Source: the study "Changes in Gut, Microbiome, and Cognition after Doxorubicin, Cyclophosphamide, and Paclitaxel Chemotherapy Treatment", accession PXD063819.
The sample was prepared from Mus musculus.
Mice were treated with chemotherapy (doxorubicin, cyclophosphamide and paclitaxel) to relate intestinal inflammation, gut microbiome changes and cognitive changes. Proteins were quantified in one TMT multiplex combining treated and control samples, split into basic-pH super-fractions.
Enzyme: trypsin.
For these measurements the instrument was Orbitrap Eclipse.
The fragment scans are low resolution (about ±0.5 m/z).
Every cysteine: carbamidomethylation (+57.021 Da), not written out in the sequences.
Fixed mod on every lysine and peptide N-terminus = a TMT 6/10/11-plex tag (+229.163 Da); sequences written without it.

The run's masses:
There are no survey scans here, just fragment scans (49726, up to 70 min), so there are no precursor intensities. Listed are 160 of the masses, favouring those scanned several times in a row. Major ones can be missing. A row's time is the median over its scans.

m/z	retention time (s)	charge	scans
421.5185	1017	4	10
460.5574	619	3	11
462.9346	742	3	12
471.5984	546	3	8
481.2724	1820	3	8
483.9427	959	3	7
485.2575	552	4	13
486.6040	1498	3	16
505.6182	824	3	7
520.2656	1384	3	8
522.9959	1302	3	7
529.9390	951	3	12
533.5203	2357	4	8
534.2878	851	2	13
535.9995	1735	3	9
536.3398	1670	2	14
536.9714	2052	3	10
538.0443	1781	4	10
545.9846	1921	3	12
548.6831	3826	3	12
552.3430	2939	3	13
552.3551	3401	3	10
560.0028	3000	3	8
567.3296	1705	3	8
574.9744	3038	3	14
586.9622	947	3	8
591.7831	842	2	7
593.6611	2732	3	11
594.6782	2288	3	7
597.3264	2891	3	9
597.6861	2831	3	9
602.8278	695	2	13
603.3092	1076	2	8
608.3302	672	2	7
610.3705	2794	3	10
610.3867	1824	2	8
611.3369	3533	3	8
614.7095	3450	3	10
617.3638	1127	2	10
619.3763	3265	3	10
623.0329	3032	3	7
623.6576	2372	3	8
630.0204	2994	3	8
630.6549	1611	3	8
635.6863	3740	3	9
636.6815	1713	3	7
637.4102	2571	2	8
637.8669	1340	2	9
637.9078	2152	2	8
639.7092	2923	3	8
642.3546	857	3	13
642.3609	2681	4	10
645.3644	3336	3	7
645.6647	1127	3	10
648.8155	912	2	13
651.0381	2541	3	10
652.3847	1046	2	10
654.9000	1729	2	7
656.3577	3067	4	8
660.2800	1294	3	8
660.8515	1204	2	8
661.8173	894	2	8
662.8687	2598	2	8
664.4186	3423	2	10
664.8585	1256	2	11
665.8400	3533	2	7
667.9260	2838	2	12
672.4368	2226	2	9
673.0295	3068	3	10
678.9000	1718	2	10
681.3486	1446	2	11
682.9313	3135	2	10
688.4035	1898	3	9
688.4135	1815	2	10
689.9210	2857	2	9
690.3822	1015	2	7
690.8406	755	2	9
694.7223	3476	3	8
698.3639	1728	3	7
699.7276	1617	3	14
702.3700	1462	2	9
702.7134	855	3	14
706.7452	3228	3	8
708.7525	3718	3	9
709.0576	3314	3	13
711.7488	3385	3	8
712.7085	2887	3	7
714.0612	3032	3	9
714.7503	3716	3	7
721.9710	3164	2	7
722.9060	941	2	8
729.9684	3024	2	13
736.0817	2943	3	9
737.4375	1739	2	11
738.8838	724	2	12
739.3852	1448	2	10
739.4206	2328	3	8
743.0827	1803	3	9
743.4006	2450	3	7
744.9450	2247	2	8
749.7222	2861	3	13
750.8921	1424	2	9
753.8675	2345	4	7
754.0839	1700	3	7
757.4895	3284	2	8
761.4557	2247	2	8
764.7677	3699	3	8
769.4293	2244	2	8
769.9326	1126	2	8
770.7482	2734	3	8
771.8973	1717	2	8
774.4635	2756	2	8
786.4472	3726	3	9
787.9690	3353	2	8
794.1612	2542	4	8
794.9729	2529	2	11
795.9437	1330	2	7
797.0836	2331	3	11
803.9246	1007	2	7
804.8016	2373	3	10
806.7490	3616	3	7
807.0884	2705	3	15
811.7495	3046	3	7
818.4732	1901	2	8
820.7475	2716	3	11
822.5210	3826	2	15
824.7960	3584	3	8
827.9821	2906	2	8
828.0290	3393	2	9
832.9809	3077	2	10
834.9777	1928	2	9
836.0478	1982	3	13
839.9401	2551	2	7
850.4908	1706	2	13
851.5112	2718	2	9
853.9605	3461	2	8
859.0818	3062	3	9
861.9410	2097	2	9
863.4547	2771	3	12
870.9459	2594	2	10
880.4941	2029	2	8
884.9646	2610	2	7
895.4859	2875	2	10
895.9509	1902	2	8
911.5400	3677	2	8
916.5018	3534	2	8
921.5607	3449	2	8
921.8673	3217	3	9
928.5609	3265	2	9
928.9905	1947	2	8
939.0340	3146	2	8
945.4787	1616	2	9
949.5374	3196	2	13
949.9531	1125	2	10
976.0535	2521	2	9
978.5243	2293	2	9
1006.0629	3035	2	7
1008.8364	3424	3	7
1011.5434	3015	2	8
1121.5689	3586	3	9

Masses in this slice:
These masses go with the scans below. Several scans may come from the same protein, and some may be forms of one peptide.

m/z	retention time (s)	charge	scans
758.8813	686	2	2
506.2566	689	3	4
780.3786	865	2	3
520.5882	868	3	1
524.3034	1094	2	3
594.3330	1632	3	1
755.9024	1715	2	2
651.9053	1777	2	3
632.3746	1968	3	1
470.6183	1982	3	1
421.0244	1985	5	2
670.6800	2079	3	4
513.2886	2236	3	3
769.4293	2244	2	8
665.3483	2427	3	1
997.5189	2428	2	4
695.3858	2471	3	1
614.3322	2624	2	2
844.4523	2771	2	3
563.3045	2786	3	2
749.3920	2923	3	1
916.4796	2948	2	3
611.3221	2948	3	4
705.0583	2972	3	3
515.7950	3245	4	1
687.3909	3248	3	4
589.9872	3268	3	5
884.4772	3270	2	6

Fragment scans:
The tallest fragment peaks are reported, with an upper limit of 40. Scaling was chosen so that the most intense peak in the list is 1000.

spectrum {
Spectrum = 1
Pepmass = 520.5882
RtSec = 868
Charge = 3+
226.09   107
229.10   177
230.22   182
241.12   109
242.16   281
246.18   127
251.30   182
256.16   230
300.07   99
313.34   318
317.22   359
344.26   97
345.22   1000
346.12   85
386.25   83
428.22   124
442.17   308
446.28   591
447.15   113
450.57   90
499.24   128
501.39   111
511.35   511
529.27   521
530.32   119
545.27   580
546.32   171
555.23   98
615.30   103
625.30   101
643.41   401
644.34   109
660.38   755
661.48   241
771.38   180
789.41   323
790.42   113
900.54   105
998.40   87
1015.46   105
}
Candidates, best first: {"DPSNQEDVEAAR": "99%"}
Assigned peaks:
229.10 → y2-NH3
246.18 → y2
317.22 → y3
345.22 → b1
386.25 → y7-H2O 2+ or b5 2+
428.22 → y4-H2O
442.17 → b2 or b6-H2O 2+
446.28 → y4
447.15 → y4 M+1
499.24 → b7-H2O 2+
501.39 → a3
511.35 → b3-H2O
529.27 → b3
530.32 → b3 M+1
545.27 → y5
546.32 → y5 M+1
625.30 → b4-H2O
643.41 → b4
644.34 → b4 M+1
660.38 → y6
661.48 → y6 M+1
771.38 → b5
789.41 → y7
790.42 → y7 M+1
900.54 → b6
998.40 → b7-NH3
1015.46 → b7

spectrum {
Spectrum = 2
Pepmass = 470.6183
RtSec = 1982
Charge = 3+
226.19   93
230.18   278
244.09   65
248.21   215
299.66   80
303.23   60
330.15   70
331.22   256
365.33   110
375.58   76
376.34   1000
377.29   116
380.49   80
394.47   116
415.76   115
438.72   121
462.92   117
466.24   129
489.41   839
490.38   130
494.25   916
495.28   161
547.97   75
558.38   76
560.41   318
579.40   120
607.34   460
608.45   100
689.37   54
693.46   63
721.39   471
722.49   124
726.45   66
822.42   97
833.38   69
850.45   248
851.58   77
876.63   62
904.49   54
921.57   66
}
Candidates, best first: {"TYINEALK": "99%"}
Assigned peaks:
303.23 → a1
331.22 → b1
376.34 → y1
377.29 → y1 M+1
466.24 → a2
489.41 → y2
490.38 → y2 M+1
494.25 → b2
495.28 → b2 M+1
560.41 → y3
579.40 → a3
607.34 → b3
608.45 → b3 M+1
689.37 → y4
721.39 → b4
722.49 → b4 M+1
833.38 → b5-NH3
850.45 → b5
851.58 → b5 M+1
904.49 → b6-NH3
921.57 → b6

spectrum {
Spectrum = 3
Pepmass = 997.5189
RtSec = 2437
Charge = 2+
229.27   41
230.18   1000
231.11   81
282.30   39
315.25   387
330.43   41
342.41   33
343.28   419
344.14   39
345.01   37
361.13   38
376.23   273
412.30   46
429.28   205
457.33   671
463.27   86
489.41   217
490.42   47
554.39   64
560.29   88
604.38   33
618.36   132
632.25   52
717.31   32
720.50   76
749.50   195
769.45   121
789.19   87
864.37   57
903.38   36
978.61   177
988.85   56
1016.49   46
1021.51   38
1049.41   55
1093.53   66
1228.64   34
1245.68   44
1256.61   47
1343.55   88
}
Candidates, best first: {"LNPPSYDNDMELK": "99%"}
Assigned peaks:
315.25 → a1
343.28 → b1
376.23 → y1
429.28 → a2
457.33 → b2
489.41 → y2
490.42 → y2 M+1
554.39 → b3
618.36 → y3
720.50 → b5-H2O
749.50 → y4
769.45 → y11 2+
864.37 → y5
978.61 → y6
1016.49 → b7
1093.53 → y7
1228.64 → b9-NH3
1245.68 → b9
1256.61 → y8
1343.55 → y9

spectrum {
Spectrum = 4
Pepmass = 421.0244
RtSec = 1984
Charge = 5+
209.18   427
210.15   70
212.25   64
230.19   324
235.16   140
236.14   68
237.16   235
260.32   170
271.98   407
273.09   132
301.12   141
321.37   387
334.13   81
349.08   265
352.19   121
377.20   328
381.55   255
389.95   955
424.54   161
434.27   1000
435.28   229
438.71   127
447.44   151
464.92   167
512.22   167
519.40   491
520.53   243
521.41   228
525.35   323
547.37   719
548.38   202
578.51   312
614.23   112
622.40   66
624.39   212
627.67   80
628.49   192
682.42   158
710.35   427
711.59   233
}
Candidates, best first: {"FGLYHVDFDHVNRPR": "99%"}
Assigned peaks:
271.98 → y2 or y4 2+
321.37 → y5 2+
377.20 → b1
434.27 → b2
435.28 → b2 M+1
447.44 → y7 2+
519.40 → a3
547.37 → b3
548.38 → b3 M+1
578.51 → y9 2+
627.67 → y10 2+
682.42 → a4
710.35 → b4

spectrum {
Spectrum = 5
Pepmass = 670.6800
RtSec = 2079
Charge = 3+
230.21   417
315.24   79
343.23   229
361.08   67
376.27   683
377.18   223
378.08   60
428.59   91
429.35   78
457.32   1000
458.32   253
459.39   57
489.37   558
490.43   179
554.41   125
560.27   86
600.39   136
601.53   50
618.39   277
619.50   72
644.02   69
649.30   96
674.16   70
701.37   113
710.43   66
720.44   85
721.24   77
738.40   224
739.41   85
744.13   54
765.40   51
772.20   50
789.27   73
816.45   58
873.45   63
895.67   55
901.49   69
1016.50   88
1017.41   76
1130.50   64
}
Compared with scan 3, the neutral mass is about 15.99 Da heavier. Shared peaks include scan 3's b1, b2, b3, b7, y1, y2 and y3. Shifted by that mass: that scan's y4 to 765.40.
Candidates, best first: {"LNPPSYDNDM(+15.99)ELK": "99%"}
Assigned peaks:
315.24 → a1
343.23 → b1
376.27 → y1
377.18 → y1 M+1
457.32 → b2
458.32 → b2 M+1
489.37 → y2
490.43 → y2 M+1
554.41 → b3
600.39 → y3-H2O
601.53 → y3-H2O M+1
618.39 → y3
619.50 → y3 M+1
710.43 → a5
720.44 → b5-H2O
738.40 → b5
739.41 → b5 M+1
765.40 → y4
901.49 → b6
1016.50 → b7
1130.50 → b8

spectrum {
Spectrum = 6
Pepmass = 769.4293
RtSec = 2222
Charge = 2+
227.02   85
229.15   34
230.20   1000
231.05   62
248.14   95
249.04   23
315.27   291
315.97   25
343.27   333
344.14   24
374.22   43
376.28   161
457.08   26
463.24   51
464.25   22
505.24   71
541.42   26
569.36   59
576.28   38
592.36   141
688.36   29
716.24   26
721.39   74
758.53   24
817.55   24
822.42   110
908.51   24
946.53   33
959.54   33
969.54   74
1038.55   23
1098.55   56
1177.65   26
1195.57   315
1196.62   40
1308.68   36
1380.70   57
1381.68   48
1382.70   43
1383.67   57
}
Candidates, best first: {"LPEFTESEK": "99%"}
Assigned peaks:
315.27 → a1
343.27 → b1
376.28 → y1
505.24 → y2
541.42 → a3
569.36 → b3
592.36 → y3
688.36 → a4
721.39 → y4
817.55 → b5
822.42 → y5
946.53 → b6
969.54 → y6
1098.55 → y7
1177.65 → y8-H2O
1195.57 → y8
1196.62 → y8 M+1

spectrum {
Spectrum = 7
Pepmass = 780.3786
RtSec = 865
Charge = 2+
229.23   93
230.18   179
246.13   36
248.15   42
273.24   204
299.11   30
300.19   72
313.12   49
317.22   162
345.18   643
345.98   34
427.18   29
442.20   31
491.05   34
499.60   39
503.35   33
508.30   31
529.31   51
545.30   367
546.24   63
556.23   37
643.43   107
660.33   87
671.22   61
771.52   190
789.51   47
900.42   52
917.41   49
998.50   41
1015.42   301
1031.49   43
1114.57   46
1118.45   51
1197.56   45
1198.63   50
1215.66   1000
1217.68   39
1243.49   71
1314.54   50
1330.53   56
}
The same neutral mass as scan 1, at another charge and at about the same time. Recurring here: that scan's b1, b3, b4, b7, y2, y5, y6 and y7.
Candidates, best first: {"DPSNQEDVEAAR": "99%"}
Assigned peaks:
229.23 → y2-NH3
246.13 → y2
299.11 → y3-H2O
300.19 → y3-NH3
317.22 → y3 or a1
345.18 → b1
442.20 → b2
529.31 → b3
545.30 → y5
546.24 → y5 M+1
643.43 → b4
660.33 → y6
789.51 → y7
917.41 → y8
998.50 → b7-NH3
1015.42 → b7
1031.49 → y9
1114.57 → b8
1118.45 → y10
1197.56 → y11-H2O
1198.63 → y11-NH3
1215.66 → y11
1243.49 → b9
1314.54 → b10

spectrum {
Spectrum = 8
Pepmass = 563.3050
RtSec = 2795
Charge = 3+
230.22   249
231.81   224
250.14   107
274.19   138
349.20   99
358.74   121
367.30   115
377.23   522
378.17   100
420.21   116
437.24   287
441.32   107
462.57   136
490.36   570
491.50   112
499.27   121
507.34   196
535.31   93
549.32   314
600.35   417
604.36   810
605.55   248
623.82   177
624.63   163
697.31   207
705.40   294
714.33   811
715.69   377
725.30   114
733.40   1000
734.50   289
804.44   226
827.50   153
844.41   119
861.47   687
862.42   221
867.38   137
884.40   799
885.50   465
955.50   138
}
Candidates, best first: {"FINEAGLNYYVR": "99%"}
Assigned peaks:
274.19 → y2
349.20 → a1
377.23 → b1
378.17 → b1 M+1
420.21 → y3-NH3
437.24 → y3
490.36 → b2
491.50 → b2 M+1
600.35 → y4
604.36 → b3
605.55 → b3 M+1
697.31 → y5-NH3
705.40 → a4
714.33 → y5
733.40 → b4
734.50 → b4 M+1
804.44 → b5
827.50 → y6
844.41 → b6-NH3
861.47 → b6
862.42 → b6 M+1
867.38 → y7-NH3
884.40 → y7
885.50 → y7 M+1
955.50 → y8

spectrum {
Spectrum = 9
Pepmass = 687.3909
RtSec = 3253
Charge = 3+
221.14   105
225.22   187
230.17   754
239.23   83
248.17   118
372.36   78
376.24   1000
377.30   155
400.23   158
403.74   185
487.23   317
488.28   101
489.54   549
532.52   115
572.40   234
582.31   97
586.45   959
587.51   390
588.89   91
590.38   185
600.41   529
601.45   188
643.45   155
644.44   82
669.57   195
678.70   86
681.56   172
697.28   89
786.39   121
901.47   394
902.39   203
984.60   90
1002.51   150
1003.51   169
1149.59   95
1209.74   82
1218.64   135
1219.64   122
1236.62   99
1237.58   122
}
Candidates, best first: {"GLSIWDTFSHTPLK": "99%"}
Assigned peaks:
372.36 → a2
376.24 → y1
377.30 → y1 M+1
400.23 → b2
487.23 → b3
488.28 → b3 M+1
489.54 → y2
572.40 → a4
582.31 → b4-H2O
586.45 → y3
587.51 → y3 M+1
600.41 → b4
601.45 → b4 M+1
681.56 → prec-H2O 3+
786.39 → b5 or b12 2+
901.47 → b6
902.39 → b6 M+1
1002.51 → b7
1149.59 → b8
1218.64 → b9-H2O
1219.64 → b9-H2O M+1
1236.62 → b9

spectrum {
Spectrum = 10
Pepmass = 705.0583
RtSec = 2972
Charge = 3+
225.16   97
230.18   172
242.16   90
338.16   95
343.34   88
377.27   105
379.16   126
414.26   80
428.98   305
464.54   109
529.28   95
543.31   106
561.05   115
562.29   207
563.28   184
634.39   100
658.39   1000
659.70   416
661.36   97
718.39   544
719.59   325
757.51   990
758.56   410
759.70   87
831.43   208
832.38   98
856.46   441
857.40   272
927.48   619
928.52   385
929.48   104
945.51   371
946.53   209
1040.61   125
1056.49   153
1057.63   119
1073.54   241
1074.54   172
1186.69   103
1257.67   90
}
Candidates, best first: {"IAEDVVALQNLGVSHYR": "99%"}
Assigned peaks:
338.16 → y2
343.34 → b1
414.26 → b2
428.98 → b6 2+
543.31 → b3
562.29 → y4
658.39 → b4
661.36 → y5
718.39 → y6
719.59 → y6 M+1
757.51 → b5
758.56 → b5 M+1
831.43 → y7
832.38 → y7 M+1
856.46 → b6
857.40 → b6 M+1
927.48 → b7
928.52 → b7 M+1
945.51 → y8
946.53 → y8 M+1
1040.61 → b8
1056.49 → y9-NH3
1057.63 → y9-NH3 M+1
1073.54 → y9
1074.54 → y9 M+1
1186.69 → y10
1257.67 → y11

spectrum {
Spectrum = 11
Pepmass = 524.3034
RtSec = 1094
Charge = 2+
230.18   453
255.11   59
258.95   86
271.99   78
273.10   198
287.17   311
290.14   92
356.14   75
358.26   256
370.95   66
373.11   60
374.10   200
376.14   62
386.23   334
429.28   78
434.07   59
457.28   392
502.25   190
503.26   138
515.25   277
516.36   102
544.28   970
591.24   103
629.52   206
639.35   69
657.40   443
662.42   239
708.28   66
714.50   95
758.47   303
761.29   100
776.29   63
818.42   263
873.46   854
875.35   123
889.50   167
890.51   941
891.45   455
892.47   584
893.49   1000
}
Candidates, best first: {"GVASITDR": "99%"}
Assigned peaks:
271.99 → y2-H2O
273.10 → y2-NH3
287.17 → b1
290.14 → y2
358.26 → a2
373.11 → y3-H2O
374.10 → y3-NH3
386.23 → b2
429.28 → a3
457.28 → b3
515.25 → prec-H2O 2+
544.28 → b4
591.24 → y5
639.35 → b5-H2O
657.40 → b5
662.42 → y6
758.47 → b6
761.29 → y7
873.46 → b7

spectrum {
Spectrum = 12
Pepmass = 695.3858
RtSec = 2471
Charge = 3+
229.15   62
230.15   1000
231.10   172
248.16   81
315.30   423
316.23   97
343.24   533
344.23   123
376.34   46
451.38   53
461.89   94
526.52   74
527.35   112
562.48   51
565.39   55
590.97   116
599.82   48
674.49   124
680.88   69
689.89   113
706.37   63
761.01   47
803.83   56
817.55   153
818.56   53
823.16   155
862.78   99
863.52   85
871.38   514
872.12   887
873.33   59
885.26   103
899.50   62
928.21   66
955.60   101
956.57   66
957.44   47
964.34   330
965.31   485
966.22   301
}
Candidates, best first: {"LPSFTEEEKNYIR": "99%"}
Assigned peaks:
315.30 → a1
343.24 → b1
451.38 → y3
461.89 → y5 2+
526.52 → y6 2+
527.35 → b3
565.39 → y4
590.97 → y7 2+
674.49 → b4
817.55 → b10 2+
823.16 → y11 2+
871.38 → y12 2+
955.60 → b12 2+

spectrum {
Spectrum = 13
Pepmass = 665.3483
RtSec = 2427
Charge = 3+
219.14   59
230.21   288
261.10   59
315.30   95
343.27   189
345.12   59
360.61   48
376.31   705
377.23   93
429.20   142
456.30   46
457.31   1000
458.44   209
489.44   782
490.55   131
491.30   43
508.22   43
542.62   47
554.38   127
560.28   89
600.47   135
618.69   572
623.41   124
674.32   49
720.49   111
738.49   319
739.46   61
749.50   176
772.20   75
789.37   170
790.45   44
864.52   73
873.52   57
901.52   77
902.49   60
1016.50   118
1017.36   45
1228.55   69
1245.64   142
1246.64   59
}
The same neutral mass as scan 3, in a different charge state and at about the same time. The peaks in common include scan 3's b2, b3, b7, b9, y1, y2, y4 and y5.
Candidates, best first: {"LNPPSYDNDMELK": "99%"}
Assigned peaks:
315.30 → a1
343.27 → b1
376.31 → y1
377.23 → y1 M+1
429.20 → a2
457.31 → b2
458.44 → b2 M+1
489.44 → y2
490.55 → y2 M+1
554.38 → b3
600.47 → y3-H2O
623.41 → b9 2+ or a4
720.49 → b5-H2O
738.49 → b5
739.46 → b5 M+1
749.50 → y4
864.52 → y5
901.52 → b6
1016.50 → b7
1017.36 → b7 M+1
1228.55 → b9-NH3
1245.64 → b9
1246.64 → b9 M+1

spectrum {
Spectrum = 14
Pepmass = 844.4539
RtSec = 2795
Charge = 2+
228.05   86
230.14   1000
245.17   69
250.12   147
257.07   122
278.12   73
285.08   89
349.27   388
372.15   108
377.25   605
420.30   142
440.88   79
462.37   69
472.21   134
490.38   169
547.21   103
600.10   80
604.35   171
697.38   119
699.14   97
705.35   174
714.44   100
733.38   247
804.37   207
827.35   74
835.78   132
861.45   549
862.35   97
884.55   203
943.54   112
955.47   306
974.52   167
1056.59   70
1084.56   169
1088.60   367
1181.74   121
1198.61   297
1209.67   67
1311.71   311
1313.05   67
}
Same neutral mass as scan 8, in a different charge state and at about the same time. The peaks in common include scan 8's b3, b4, b5, b6, y5, y6, y7 and y8.
Candidates, best first: {"FINEAGLNYYVR": "99%"}
Assigned peaks:
257.07 → y2-NH3
349.27 → a1
377.25 → b1
420.30 → y3-NH3
462.37 → a2
472.21 → b2-H2O
490.38 → b2
604.35 → b3
697.38 → y5-NH3
705.35 → a4
714.44 → y5
733.38 → b4
804.37 → b5
827.35 → y6
835.78 → prec-H2O 2+
861.45 → b6
862.35 → b6 M+1
884.55 → y7
955.47 → y8
974.52 → b7
1084.56 → y9
1088.60 → b8
1198.61 → y10
1311.71 → y11

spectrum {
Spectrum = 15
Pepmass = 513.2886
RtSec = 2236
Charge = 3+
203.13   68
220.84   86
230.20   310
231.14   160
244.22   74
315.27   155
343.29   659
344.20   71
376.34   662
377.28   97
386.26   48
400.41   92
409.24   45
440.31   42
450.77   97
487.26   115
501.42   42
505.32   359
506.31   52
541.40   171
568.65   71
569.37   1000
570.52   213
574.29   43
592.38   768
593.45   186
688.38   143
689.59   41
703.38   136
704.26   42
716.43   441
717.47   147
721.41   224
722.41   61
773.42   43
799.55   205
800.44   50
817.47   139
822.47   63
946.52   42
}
Same neutral mass as scan 6, in a different charge state and at about the same time. The peaks in common include scan 6's b3, b5, b6, y1, y2, y3, y4 and y5.
Candidates, best first: {"LPEFTESEK": "99%"}
Assigned peaks:
220.84 → b2 2+
315.27 → a1
343.29 → b1
376.34 → y1
377.28 → y1 M+1
400.41 → b5-H2O 2+
409.24 → b5 2+
440.31 → b2
487.26 → y2-H2O
505.32 → y2
506.31 → y2 M+1
541.40 → a3
569.37 → b3
570.52 → b3 M+1
574.29 → y3-H2O
592.38 → y3
593.45 → y3 M+1
703.38 → y4-H2O
704.26 → y4-H2O M+1
716.43 → b4
717.47 → b4 M+1
721.41 → y4
722.41 → y4 M+1
799.55 → b5-H2O
800.44 → b5-H2O M+1
817.47 → b5
822.47 → y5
946.52 → b6

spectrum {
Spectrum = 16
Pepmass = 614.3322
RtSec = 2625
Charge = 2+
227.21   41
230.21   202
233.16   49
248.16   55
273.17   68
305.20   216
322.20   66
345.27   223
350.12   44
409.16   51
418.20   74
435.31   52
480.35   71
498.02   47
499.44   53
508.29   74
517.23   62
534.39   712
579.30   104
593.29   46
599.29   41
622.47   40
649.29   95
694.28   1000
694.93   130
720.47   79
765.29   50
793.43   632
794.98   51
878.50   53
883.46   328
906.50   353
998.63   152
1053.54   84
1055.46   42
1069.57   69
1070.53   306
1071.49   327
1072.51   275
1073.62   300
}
Candidates, best first: {"DYADVLFR": "99%"}
Assigned peaks:
305.20 → y2-NH3
322.20 → y2
345.27 → b1
418.20 → y3-NH3
435.31 → y3
480.35 → a2
508.29 → b2
517.23 → y4-NH3
534.39 → y4
579.30 → b3
649.29 → y5
694.28 → b4
720.47 → y6
793.43 → b5
878.50 → a6
883.46 → y7
906.50 → b6
1053.54 → b7

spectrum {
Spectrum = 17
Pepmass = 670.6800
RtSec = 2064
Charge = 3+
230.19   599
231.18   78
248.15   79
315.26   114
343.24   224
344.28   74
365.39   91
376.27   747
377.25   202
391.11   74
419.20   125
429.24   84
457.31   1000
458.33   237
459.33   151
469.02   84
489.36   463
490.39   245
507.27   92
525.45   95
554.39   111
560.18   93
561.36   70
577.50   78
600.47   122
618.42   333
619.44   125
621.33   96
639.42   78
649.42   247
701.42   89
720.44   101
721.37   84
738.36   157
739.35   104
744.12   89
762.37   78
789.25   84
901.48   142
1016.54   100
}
The same precursor as scan 5 and at about the same time. Recurring here: that scan's b2, b3, b5, b6, b7, y1, y2 and y3.
Candidates, best first: {"LNPPSYDNDM(+15.99)ELK": "99%"}
Assigned peaks:
315.26 → a1
343.24 → b1
376.27 → y1
377.25 → y1 M+1
429.24 → a2
457.31 → b2
458.33 → b2 M+1
489.36 → y2
554.39 → b3
600.47 → y3-H2O
618.42 → y3
619.44 → y3 M+1
720.44 → b5-H2O
738.36 → b5
901.48 → b6
1016.54 → b7

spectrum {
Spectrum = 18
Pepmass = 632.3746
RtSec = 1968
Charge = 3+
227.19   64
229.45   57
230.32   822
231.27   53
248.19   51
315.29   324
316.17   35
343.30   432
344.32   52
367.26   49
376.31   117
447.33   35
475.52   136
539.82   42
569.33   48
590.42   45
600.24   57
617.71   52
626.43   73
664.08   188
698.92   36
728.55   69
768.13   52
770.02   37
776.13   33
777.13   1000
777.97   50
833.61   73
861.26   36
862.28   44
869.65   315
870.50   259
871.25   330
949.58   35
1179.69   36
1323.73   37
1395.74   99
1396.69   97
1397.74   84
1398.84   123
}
Relative to scan 6, the neutral mass is about 357.26 Da heavier. The peaks in common include scan 6's b1, b3 and y1. Shifted by that mass: that scan's y3 to 949.58 (y4 here), y5 to 1179.69 (y6 here).
Candidates, best first: {"LPEFTESEKK": "99%"}
Assigned peaks:
315.29 → a1
343.30 → b1
367.26 → y2 2+
376.31 → y1
475.52 → y4 2+
539.82 → y5 2+
569.33 → b3
590.42 → y6 2+
626.43 → prec-H2O 3+
664.08 → y7 2+
728.55 → y8 2+
768.13 → y9-H2O 2+
777.13 → y9 2+
949.58 → y4
1179.69 → y6

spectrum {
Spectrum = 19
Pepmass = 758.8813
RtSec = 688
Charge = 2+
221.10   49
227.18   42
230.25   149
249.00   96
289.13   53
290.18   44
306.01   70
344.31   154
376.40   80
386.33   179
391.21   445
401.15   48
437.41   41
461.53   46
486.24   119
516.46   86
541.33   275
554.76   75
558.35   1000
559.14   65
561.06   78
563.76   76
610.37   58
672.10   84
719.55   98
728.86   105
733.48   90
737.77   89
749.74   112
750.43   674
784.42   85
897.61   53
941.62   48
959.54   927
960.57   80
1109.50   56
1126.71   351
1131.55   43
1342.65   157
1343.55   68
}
Candidates, best first: {"RGDPELNDTDR": "99%"}
Assigned peaks:
290.18 → y2
386.33 → b1
391.21 → y3
541.33 → b3-NH3
558.35 → b3
563.76 → b8 2+
672.10 → b10 2+
733.48 → y6
749.74 → prec-H2O 2+
784.42 → b5
897.61 → b6
959.54 → y8
960.57 → y8 M+1
1109.50 → b8-NH3
1126.71 → b8
1131.55 → y10
1342.65 → b10
1343.55 → b10 M+1

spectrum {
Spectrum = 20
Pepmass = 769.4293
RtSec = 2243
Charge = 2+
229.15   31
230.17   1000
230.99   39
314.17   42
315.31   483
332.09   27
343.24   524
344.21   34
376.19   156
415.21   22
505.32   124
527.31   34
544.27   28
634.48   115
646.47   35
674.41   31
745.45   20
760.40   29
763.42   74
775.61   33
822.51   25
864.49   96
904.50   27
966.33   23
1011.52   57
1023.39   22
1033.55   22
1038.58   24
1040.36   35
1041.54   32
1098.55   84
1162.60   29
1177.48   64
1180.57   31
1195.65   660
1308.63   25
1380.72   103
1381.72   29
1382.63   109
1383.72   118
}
Relative to scan 12, the neutral mass is about 546.29 Da lighter. Recurring here: that scan's b1, b3 and b4.
Candidates, best first: {"LPSFTEEEK": "99%"}
Assigned peaks:
315.31 → a1
343.24 → b1
376.19 → y1
505.32 → y2
527.31 → b3
634.48 → y3
646.47 → a4
674.41 → b4
745.45 → y4-H2O
760.40 → prec-H2O 2+
763.42 → y4
775.61 → b5
864.49 → y5
904.50 → b6
1011.52 → y6
1033.55 → b7
1098.55 → y7
1162.60 → b8
1195.65 → y8

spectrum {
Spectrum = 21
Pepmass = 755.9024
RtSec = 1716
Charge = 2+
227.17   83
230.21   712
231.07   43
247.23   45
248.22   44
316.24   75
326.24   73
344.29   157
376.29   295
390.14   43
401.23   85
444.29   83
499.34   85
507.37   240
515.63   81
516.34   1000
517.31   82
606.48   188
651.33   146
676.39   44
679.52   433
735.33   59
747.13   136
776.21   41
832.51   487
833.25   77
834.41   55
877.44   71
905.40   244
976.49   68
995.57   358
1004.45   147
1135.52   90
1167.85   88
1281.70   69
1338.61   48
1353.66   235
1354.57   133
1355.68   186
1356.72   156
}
Candidates, best first: {"NGDYPEVMK": "99%"}
Assigned peaks:
316.24 → a1
344.29 → b1
376.29 → y1
401.23 → b2
499.34 → b3-NH3
507.37 → y2
516.34 → b3
517.31 → b3 M+1
606.48 → y3
651.33 → a4
679.52 → b4
735.33 → y4
747.13 → prec-H2O 2+
832.51 → y5
877.44 → a6
905.40 → b6
976.49 → a7
995.57 → y6
1004.45 → b7
1135.52 → b8

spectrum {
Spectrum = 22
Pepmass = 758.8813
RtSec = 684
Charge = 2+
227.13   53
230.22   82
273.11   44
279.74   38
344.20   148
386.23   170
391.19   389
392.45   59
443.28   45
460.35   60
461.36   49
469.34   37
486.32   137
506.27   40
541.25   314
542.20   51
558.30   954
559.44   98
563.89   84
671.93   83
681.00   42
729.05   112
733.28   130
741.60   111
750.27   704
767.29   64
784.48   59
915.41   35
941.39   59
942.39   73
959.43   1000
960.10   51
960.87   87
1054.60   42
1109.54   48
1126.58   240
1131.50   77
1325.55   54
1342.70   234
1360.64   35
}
The same precursor as scan 19 and at about the same time. Recurring here: scan 19's b8, b8 2+, b10, b10 2+, y3, y6, y8 and y10.
Candidates, best first: {"RGDPELNDTDR": "99%"}
Assigned peaks:
273.11 → y2-NH3
386.23 → b1
391.19 → y3
443.28 → b2
506.27 → y4
541.25 → b3-NH3
542.20 → b3-NH3 M+1
558.30 → b3
559.44 → b3 M+1
563.89 → b8 2+
671.93 → b10 2+
733.28 → y6
750.27 → prec-H2O 2+
767.29 → b5-NH3
784.48 → b5
941.39 → y8-H2O
942.39 → y8-NH3
959.43 → y8
1109.54 → b8-NH3
1126.58 → b8
1131.50 → y10
1325.55 → b10-NH3
1342.70 → b10

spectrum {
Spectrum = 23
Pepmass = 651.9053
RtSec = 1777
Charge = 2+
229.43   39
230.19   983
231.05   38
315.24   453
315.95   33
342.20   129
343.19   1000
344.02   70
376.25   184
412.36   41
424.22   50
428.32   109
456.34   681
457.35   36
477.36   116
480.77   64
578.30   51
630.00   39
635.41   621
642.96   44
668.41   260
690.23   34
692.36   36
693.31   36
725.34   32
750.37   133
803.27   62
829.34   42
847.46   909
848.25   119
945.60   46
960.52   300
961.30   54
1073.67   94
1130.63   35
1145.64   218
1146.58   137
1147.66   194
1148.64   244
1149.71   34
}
Candidates, best first: {"ILPDGTTK": "99%"}
Assigned peaks:
315.24 → a1
343.19 → b1
376.25 → y1
424.22 → y6 2+
428.32 → a2
456.34 → b2
457.35 → b2 M+1
477.36 → y2
480.77 → y7 2+
578.30 → y3
635.41 → y4
642.96 → prec-H2O 2+
668.41 → b4
725.34 → b5
750.37 → y5
847.46 → y6
960.52 → y7

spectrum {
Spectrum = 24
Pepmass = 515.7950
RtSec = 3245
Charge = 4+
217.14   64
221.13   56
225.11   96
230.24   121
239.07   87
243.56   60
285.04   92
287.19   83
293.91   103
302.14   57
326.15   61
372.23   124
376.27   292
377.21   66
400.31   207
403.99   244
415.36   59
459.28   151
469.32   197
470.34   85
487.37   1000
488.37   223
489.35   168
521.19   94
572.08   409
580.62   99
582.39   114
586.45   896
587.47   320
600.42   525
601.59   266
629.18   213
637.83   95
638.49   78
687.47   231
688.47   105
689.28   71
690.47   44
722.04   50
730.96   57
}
The same neutral mass as scan 9, at another charge and at about the same time. Shared peaks include that scan's b2, b3, b4, y1, y2 and y3.
Candidates, best first: {"GLSIWDTFSHTPLK": "99%"}
Assigned peaks:
287.19 → b1
293.91 → y3 2+
372.23 → a2
376.27 → y1
377.21 → y1 M+1
400.31 → b2
459.28 → a3
469.32 → b3-H2O
470.34 → b3-H2O M+1
487.37 → b3
488.37 → b3 M+1
489.35 → y2
580.62 → y8 2+
582.39 → b4-H2O
586.45 → y3
587.47 → y3 M+1
600.42 → b4
601.59 → b4 M+1
637.83 → y9 2+
687.47 → y4
688.47 → y4 M+1
722.04 → y10-H2O 2+
730.96 → y10 2+

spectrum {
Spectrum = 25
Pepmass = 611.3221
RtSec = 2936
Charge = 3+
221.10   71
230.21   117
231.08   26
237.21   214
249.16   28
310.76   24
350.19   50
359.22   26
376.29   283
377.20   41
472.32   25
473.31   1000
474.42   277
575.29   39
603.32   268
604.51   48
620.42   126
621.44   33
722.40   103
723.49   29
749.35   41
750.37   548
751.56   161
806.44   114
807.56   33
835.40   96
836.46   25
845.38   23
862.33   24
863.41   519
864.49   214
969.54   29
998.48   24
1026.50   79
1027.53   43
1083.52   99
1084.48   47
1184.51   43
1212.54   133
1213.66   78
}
Candidates, best first: {"EDEFLYGEFPK": "99%"}
Assigned peaks:
237.21 → y2 2+
310.76 → y3 2+
359.22 → b1
376.29 → y1
377.20 → y1 M+1
473.31 → y2
474.42 → y2 M+1
575.29 → a3
603.32 → b3
604.51 → b3 M+1
620.42 → y3
621.44 → y3 M+1
722.40 → a4
749.35 → y4
750.37 → b4
751.56 → b4 M+1
806.44 → y5
807.56 → y5 M+1
835.40 → a5
845.38 → b5-H2O
863.41 → b5
864.49 → b5 M+1
969.54 → y6
1026.50 → b6
1027.53 → b6 M+1
1083.52 → b7
1084.48 → b7 M+1
1212.54 → b8
1213.66 → b8 M+1

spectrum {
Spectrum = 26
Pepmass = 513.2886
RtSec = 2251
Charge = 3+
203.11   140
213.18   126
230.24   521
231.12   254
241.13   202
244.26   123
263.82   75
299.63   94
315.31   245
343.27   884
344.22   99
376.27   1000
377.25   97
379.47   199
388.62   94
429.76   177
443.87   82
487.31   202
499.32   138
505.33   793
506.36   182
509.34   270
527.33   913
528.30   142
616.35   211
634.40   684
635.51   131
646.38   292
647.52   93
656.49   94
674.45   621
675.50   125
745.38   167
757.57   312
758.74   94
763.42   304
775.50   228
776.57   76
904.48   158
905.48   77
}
Same neutral mass as scan 20, in a different charge state and at about the same time. The peaks in common include that scan's b3, b4, b5, b6, y1, y2, y3 and y4.
Candidates, best first: {"LPSFTEEEK": "99%"}
Assigned peaks:
315.31 → a1
343.27 → b1
376.27 → y1
377.25 → y1 M+1
379.47 → b5-H2O 2+
443.87 → b6-H2O 2+
487.31 → y2-H2O
499.32 → a3
505.33 → y2
509.34 → b3-H2O
527.33 → b3
528.30 → b3 M+1
616.35 → y3-H2O
634.40 → y3
635.51 → y3 M+1
674.45 → b4
675.50 → b4 M+1
745.38 → y4-H2O
763.42 → y4
775.50 → b5
776.57 → b5 M+1
904.48 → b6
905.48 → b6 M+1

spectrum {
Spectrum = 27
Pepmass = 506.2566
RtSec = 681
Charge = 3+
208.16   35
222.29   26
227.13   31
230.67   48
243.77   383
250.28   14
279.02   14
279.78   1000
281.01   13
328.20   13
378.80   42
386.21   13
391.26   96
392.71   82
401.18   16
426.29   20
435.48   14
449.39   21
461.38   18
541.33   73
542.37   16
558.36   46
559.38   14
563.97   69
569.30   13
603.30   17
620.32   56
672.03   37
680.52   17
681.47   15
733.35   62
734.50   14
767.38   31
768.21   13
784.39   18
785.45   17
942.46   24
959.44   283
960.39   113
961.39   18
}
Same neutral mass as scan 19, in a different charge state and at about the same time. Recurring here: scan 19's b3, b5, b8 2+, b10 2+, y3, y6 and y8.
Candidates, best first: {"RGDPELNDTDR": "99%"}
Assigned peaks:
222.29 → b2 2+
279.78 → b3 2+
391.26 → y3
392.71 → b5 2+
449.39 → b6 2+
541.33 → b3-NH3
542.37 → b3-NH3 M+1
558.36 → b3
559.38 → b3 M+1
563.97 → b8 2+
620.32 → y5
672.03 → b10 2+
733.35 → y6
734.50 → y6 M+1
767.38 → b5-NH3
768.21 → b5-NH3 M+1
784.39 → b5
942.46 → y8-NH3
959.44 → y8
960.39 → y8 M+1

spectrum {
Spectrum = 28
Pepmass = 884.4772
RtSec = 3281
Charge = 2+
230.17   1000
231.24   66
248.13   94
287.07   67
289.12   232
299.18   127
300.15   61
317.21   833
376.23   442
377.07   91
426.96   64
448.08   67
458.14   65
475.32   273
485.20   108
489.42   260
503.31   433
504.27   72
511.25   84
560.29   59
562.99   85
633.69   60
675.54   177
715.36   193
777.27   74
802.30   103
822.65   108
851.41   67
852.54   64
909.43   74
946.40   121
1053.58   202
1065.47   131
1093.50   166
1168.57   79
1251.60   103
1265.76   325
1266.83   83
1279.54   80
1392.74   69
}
Candidates, best first: {"SWPDSGSFWLK": "99%"}
Assigned peaks:
289.12 → a1
317.21 → b1
376.23 → y1
377.07 → y1 M+1
475.32 → a2
485.20 → b2-H2O
489.42 → y2
503.31 → b2
504.27 → b2 M+1
675.54 → y3
715.36 → b4
802.30 → b5
822.65 → y4
909.43 → y5
946.40 → b7
1053.58 → y7
1065.47 → a8
1093.50 → b8
1168.57 → y8
1251.60 → a9
1265.76 → y9
1266.83 → y9 M+1
1279.54 → b9
1392.74 → b10

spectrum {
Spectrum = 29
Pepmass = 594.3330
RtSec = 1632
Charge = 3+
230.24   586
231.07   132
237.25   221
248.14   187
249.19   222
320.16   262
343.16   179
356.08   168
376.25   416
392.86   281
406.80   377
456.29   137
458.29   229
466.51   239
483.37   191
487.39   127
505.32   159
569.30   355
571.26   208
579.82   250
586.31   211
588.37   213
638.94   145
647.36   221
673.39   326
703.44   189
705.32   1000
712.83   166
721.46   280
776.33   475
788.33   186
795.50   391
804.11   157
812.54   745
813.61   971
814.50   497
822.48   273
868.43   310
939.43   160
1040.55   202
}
Against scan 6, this peptide measures about 243.13 Da heavier. Recurring here: that scan's y1, y2, y4 and y5. Shifted by that mass: that scan's b3 to 812.54 (b5 here).
Candidates, best first: {"SRLPEFTESEK": "99%"}
Assigned peaks:
237.25 → b2 2+
376.25 → y1
406.80 → b5 2+
456.29 → b2-NH3
487.39 → y2-H2O
505.32 → y2
586.31 → b8-H2O 2+ or b3
588.37 → prec-H2O 3+
638.94 → b9 2+
703.44 → b10 2+ or y4-H2O
721.46 → y4
812.54 → b5
822.48 → y5

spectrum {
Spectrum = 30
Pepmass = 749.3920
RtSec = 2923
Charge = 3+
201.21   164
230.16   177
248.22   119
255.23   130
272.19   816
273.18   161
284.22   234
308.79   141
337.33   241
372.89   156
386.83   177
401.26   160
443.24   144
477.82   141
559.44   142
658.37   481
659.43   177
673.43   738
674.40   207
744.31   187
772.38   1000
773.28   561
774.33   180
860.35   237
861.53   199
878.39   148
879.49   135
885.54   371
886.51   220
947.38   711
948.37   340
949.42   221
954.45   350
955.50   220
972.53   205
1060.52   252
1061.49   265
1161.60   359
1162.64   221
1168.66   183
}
Candidates, best first: {"NSQGGVISITISSDWAEPR": "99%"}
Assigned peaks:
201.21 → y3 2+
255.23 → y2-NH3
272.19 → y2
308.79 → b4 2+
337.33 → b5 2+
386.83 → b6 2+
401.26 → y3
443.24 → b7 2+
559.44 → b3
658.37 → y5
659.43 → y5 M+1
673.43 → b5
674.40 → b5 M+1
772.38 → b6
860.35 → y7
885.54 → b7
886.51 → b7 M+1
947.38 → y8
948.37 → y8 M+1
954.45 → b8-H2O
972.53 → b8
1060.52 → y9
1161.60 → y10
1162.64 → y10 M+1
1168.66 → b10-H2O

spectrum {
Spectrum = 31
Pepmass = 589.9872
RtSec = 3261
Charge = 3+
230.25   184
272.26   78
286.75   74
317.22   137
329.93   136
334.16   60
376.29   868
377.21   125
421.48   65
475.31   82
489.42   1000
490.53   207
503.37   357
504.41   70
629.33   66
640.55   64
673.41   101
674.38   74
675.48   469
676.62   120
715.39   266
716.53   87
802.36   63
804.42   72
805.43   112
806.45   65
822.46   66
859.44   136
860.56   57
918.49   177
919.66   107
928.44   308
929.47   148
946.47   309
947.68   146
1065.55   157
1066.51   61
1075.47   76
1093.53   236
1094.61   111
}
The same neutral mass as scan 28, at another charge and at about the same time. Recurring here: scan 28's b4, b5, b7, b8, y1, y2, y3 and y4.
Candidates, best first: {"SWPDSGSFWLK": "99%"}
Assigned peaks:
317.22 → b1
376.29 → y1
377.21 → y1 M+1
421.48 → b6-H2O 2+
475.31 → a2
489.42 → y2
490.53 → y2 M+1
503.37 → b2
504.41 → b2 M+1
640.55 → b9 2+
675.48 → y3
676.62 → y3 M+1
715.39 → b4
716.53 → b4 M+1
802.36 → b5
804.42 → y4-H2O
805.43 → y4-NH3
806.45 → y4-NH3 M+1
822.46 → y4
859.44 → b6
860.56 → b6 M+1
918.49 → a7
928.44 → b7-H2O
929.47 → b7-H2O M+1
946.47 → b7
1065.55 → a8
1075.47 → b8-H2O
1093.53 → b8
1094.61 → b8 M+1

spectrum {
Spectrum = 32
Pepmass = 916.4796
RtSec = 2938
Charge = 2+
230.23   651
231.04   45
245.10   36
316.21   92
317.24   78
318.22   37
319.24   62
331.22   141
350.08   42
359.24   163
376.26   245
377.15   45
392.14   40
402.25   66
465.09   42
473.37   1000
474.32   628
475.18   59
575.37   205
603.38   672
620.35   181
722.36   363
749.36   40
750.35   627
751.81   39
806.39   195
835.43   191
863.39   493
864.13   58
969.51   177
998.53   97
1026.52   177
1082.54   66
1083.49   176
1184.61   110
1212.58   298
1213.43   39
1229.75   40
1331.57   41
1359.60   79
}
Same neutral mass as scan 25, at another charge and at about the same time. Shared peaks include that scan's b7, b8, y1, y2, y3, y4, y5 and y6.
Candidates, best first: {"EDEFLYGEFPK": "99%"}
Assigned peaks:
331.22 → a1
359.24 → b1
376.26 → y1
377.15 → y1 M+1
473.37 → y2
575.37 → a3
603.38 → b3 or y3-NH3
620.35 → y3
722.36 → a4
749.36 → y4
750.35 → b4
806.39 → y5
835.43 → a5
863.39 → b5
969.51 → y6
998.53 → a6
1026.52 → b6
1082.54 → y7
1083.49 → b7
1184.61 → a8
1212.58 → b8
1213.43 → b8 M+1
1229.75 → y8
1331.57 → a9
1359.60 → b9

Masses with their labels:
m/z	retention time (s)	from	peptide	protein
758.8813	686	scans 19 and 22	RGDPELNDTDR	Lct
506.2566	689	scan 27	RGDPELNDTDR	Lct
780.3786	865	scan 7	DPSNQEDVEAAR	Lct
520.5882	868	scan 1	DPSNQEDVEAAR	Lct
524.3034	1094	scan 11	GVASITDR	Lct
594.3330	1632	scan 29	SRLPEFTESEK	Lct
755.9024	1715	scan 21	NGDYPEVMK	Lct
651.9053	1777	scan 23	ILPDGTTK	Lct
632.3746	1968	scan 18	LPEFTESEKK	Lct
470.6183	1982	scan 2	TYINEALK	Lct
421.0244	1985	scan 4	FGLYHVDFDHVNRPR	Lct
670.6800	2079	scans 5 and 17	LNPPSYDNDM(+15.99)ELK	Lct
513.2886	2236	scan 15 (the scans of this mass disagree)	LPEFTESEK	Lct
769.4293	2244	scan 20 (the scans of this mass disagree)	LPSFTEEEK	Lct
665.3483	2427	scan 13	LNPPSYDNDMELK	Lct
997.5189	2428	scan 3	LNPPSYDNDMELK	Lct
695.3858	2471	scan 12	LPSFTEEEKNYIR	Lct
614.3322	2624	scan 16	DYADVLFR	Lct
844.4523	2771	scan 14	FINEAGLNYYVR	Lct
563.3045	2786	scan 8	FINEAGLNYYVR	Lct
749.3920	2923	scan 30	NSQGGVISITISSDWAEPR	Lct
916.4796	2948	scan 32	EDEFLYGEFPK	Lct
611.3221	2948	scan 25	EDEFLYGEFPK	Lct
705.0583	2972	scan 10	IAEDVVALQNLGVSHYR	Lct
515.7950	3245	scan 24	GLSIWDTFSHTPLK	Lct
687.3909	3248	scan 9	GLSIWDTFSHTPLK	Lct
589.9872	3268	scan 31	SWPDSGSFWLK	Lct
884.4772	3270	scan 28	SWPDSGSFWLK	Lct

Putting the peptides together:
- Scans 1, 2, 3, 4, 5, 6, 7, 8, 9, 10, 11, 12, 13, 14, 15, 16, 17, 18, 19, 20, 21, 22, 23, 24, 25, 26, 27, 28, 29, 30, 31 and 32: 20 peptides of Lactase/phlorizin hydrolase (Lct, F8VPT3). These scans cover residues 1189-1201, 1224-1236, 1298-1305, 1336-1350, 1373-1383, 1406-1419, 1436-1452, 1460-1479, 1521-1528, 1592-1622, 1639-1647, 1662-1673, 1709-1727 and 1759-1769 of its 1931 residues.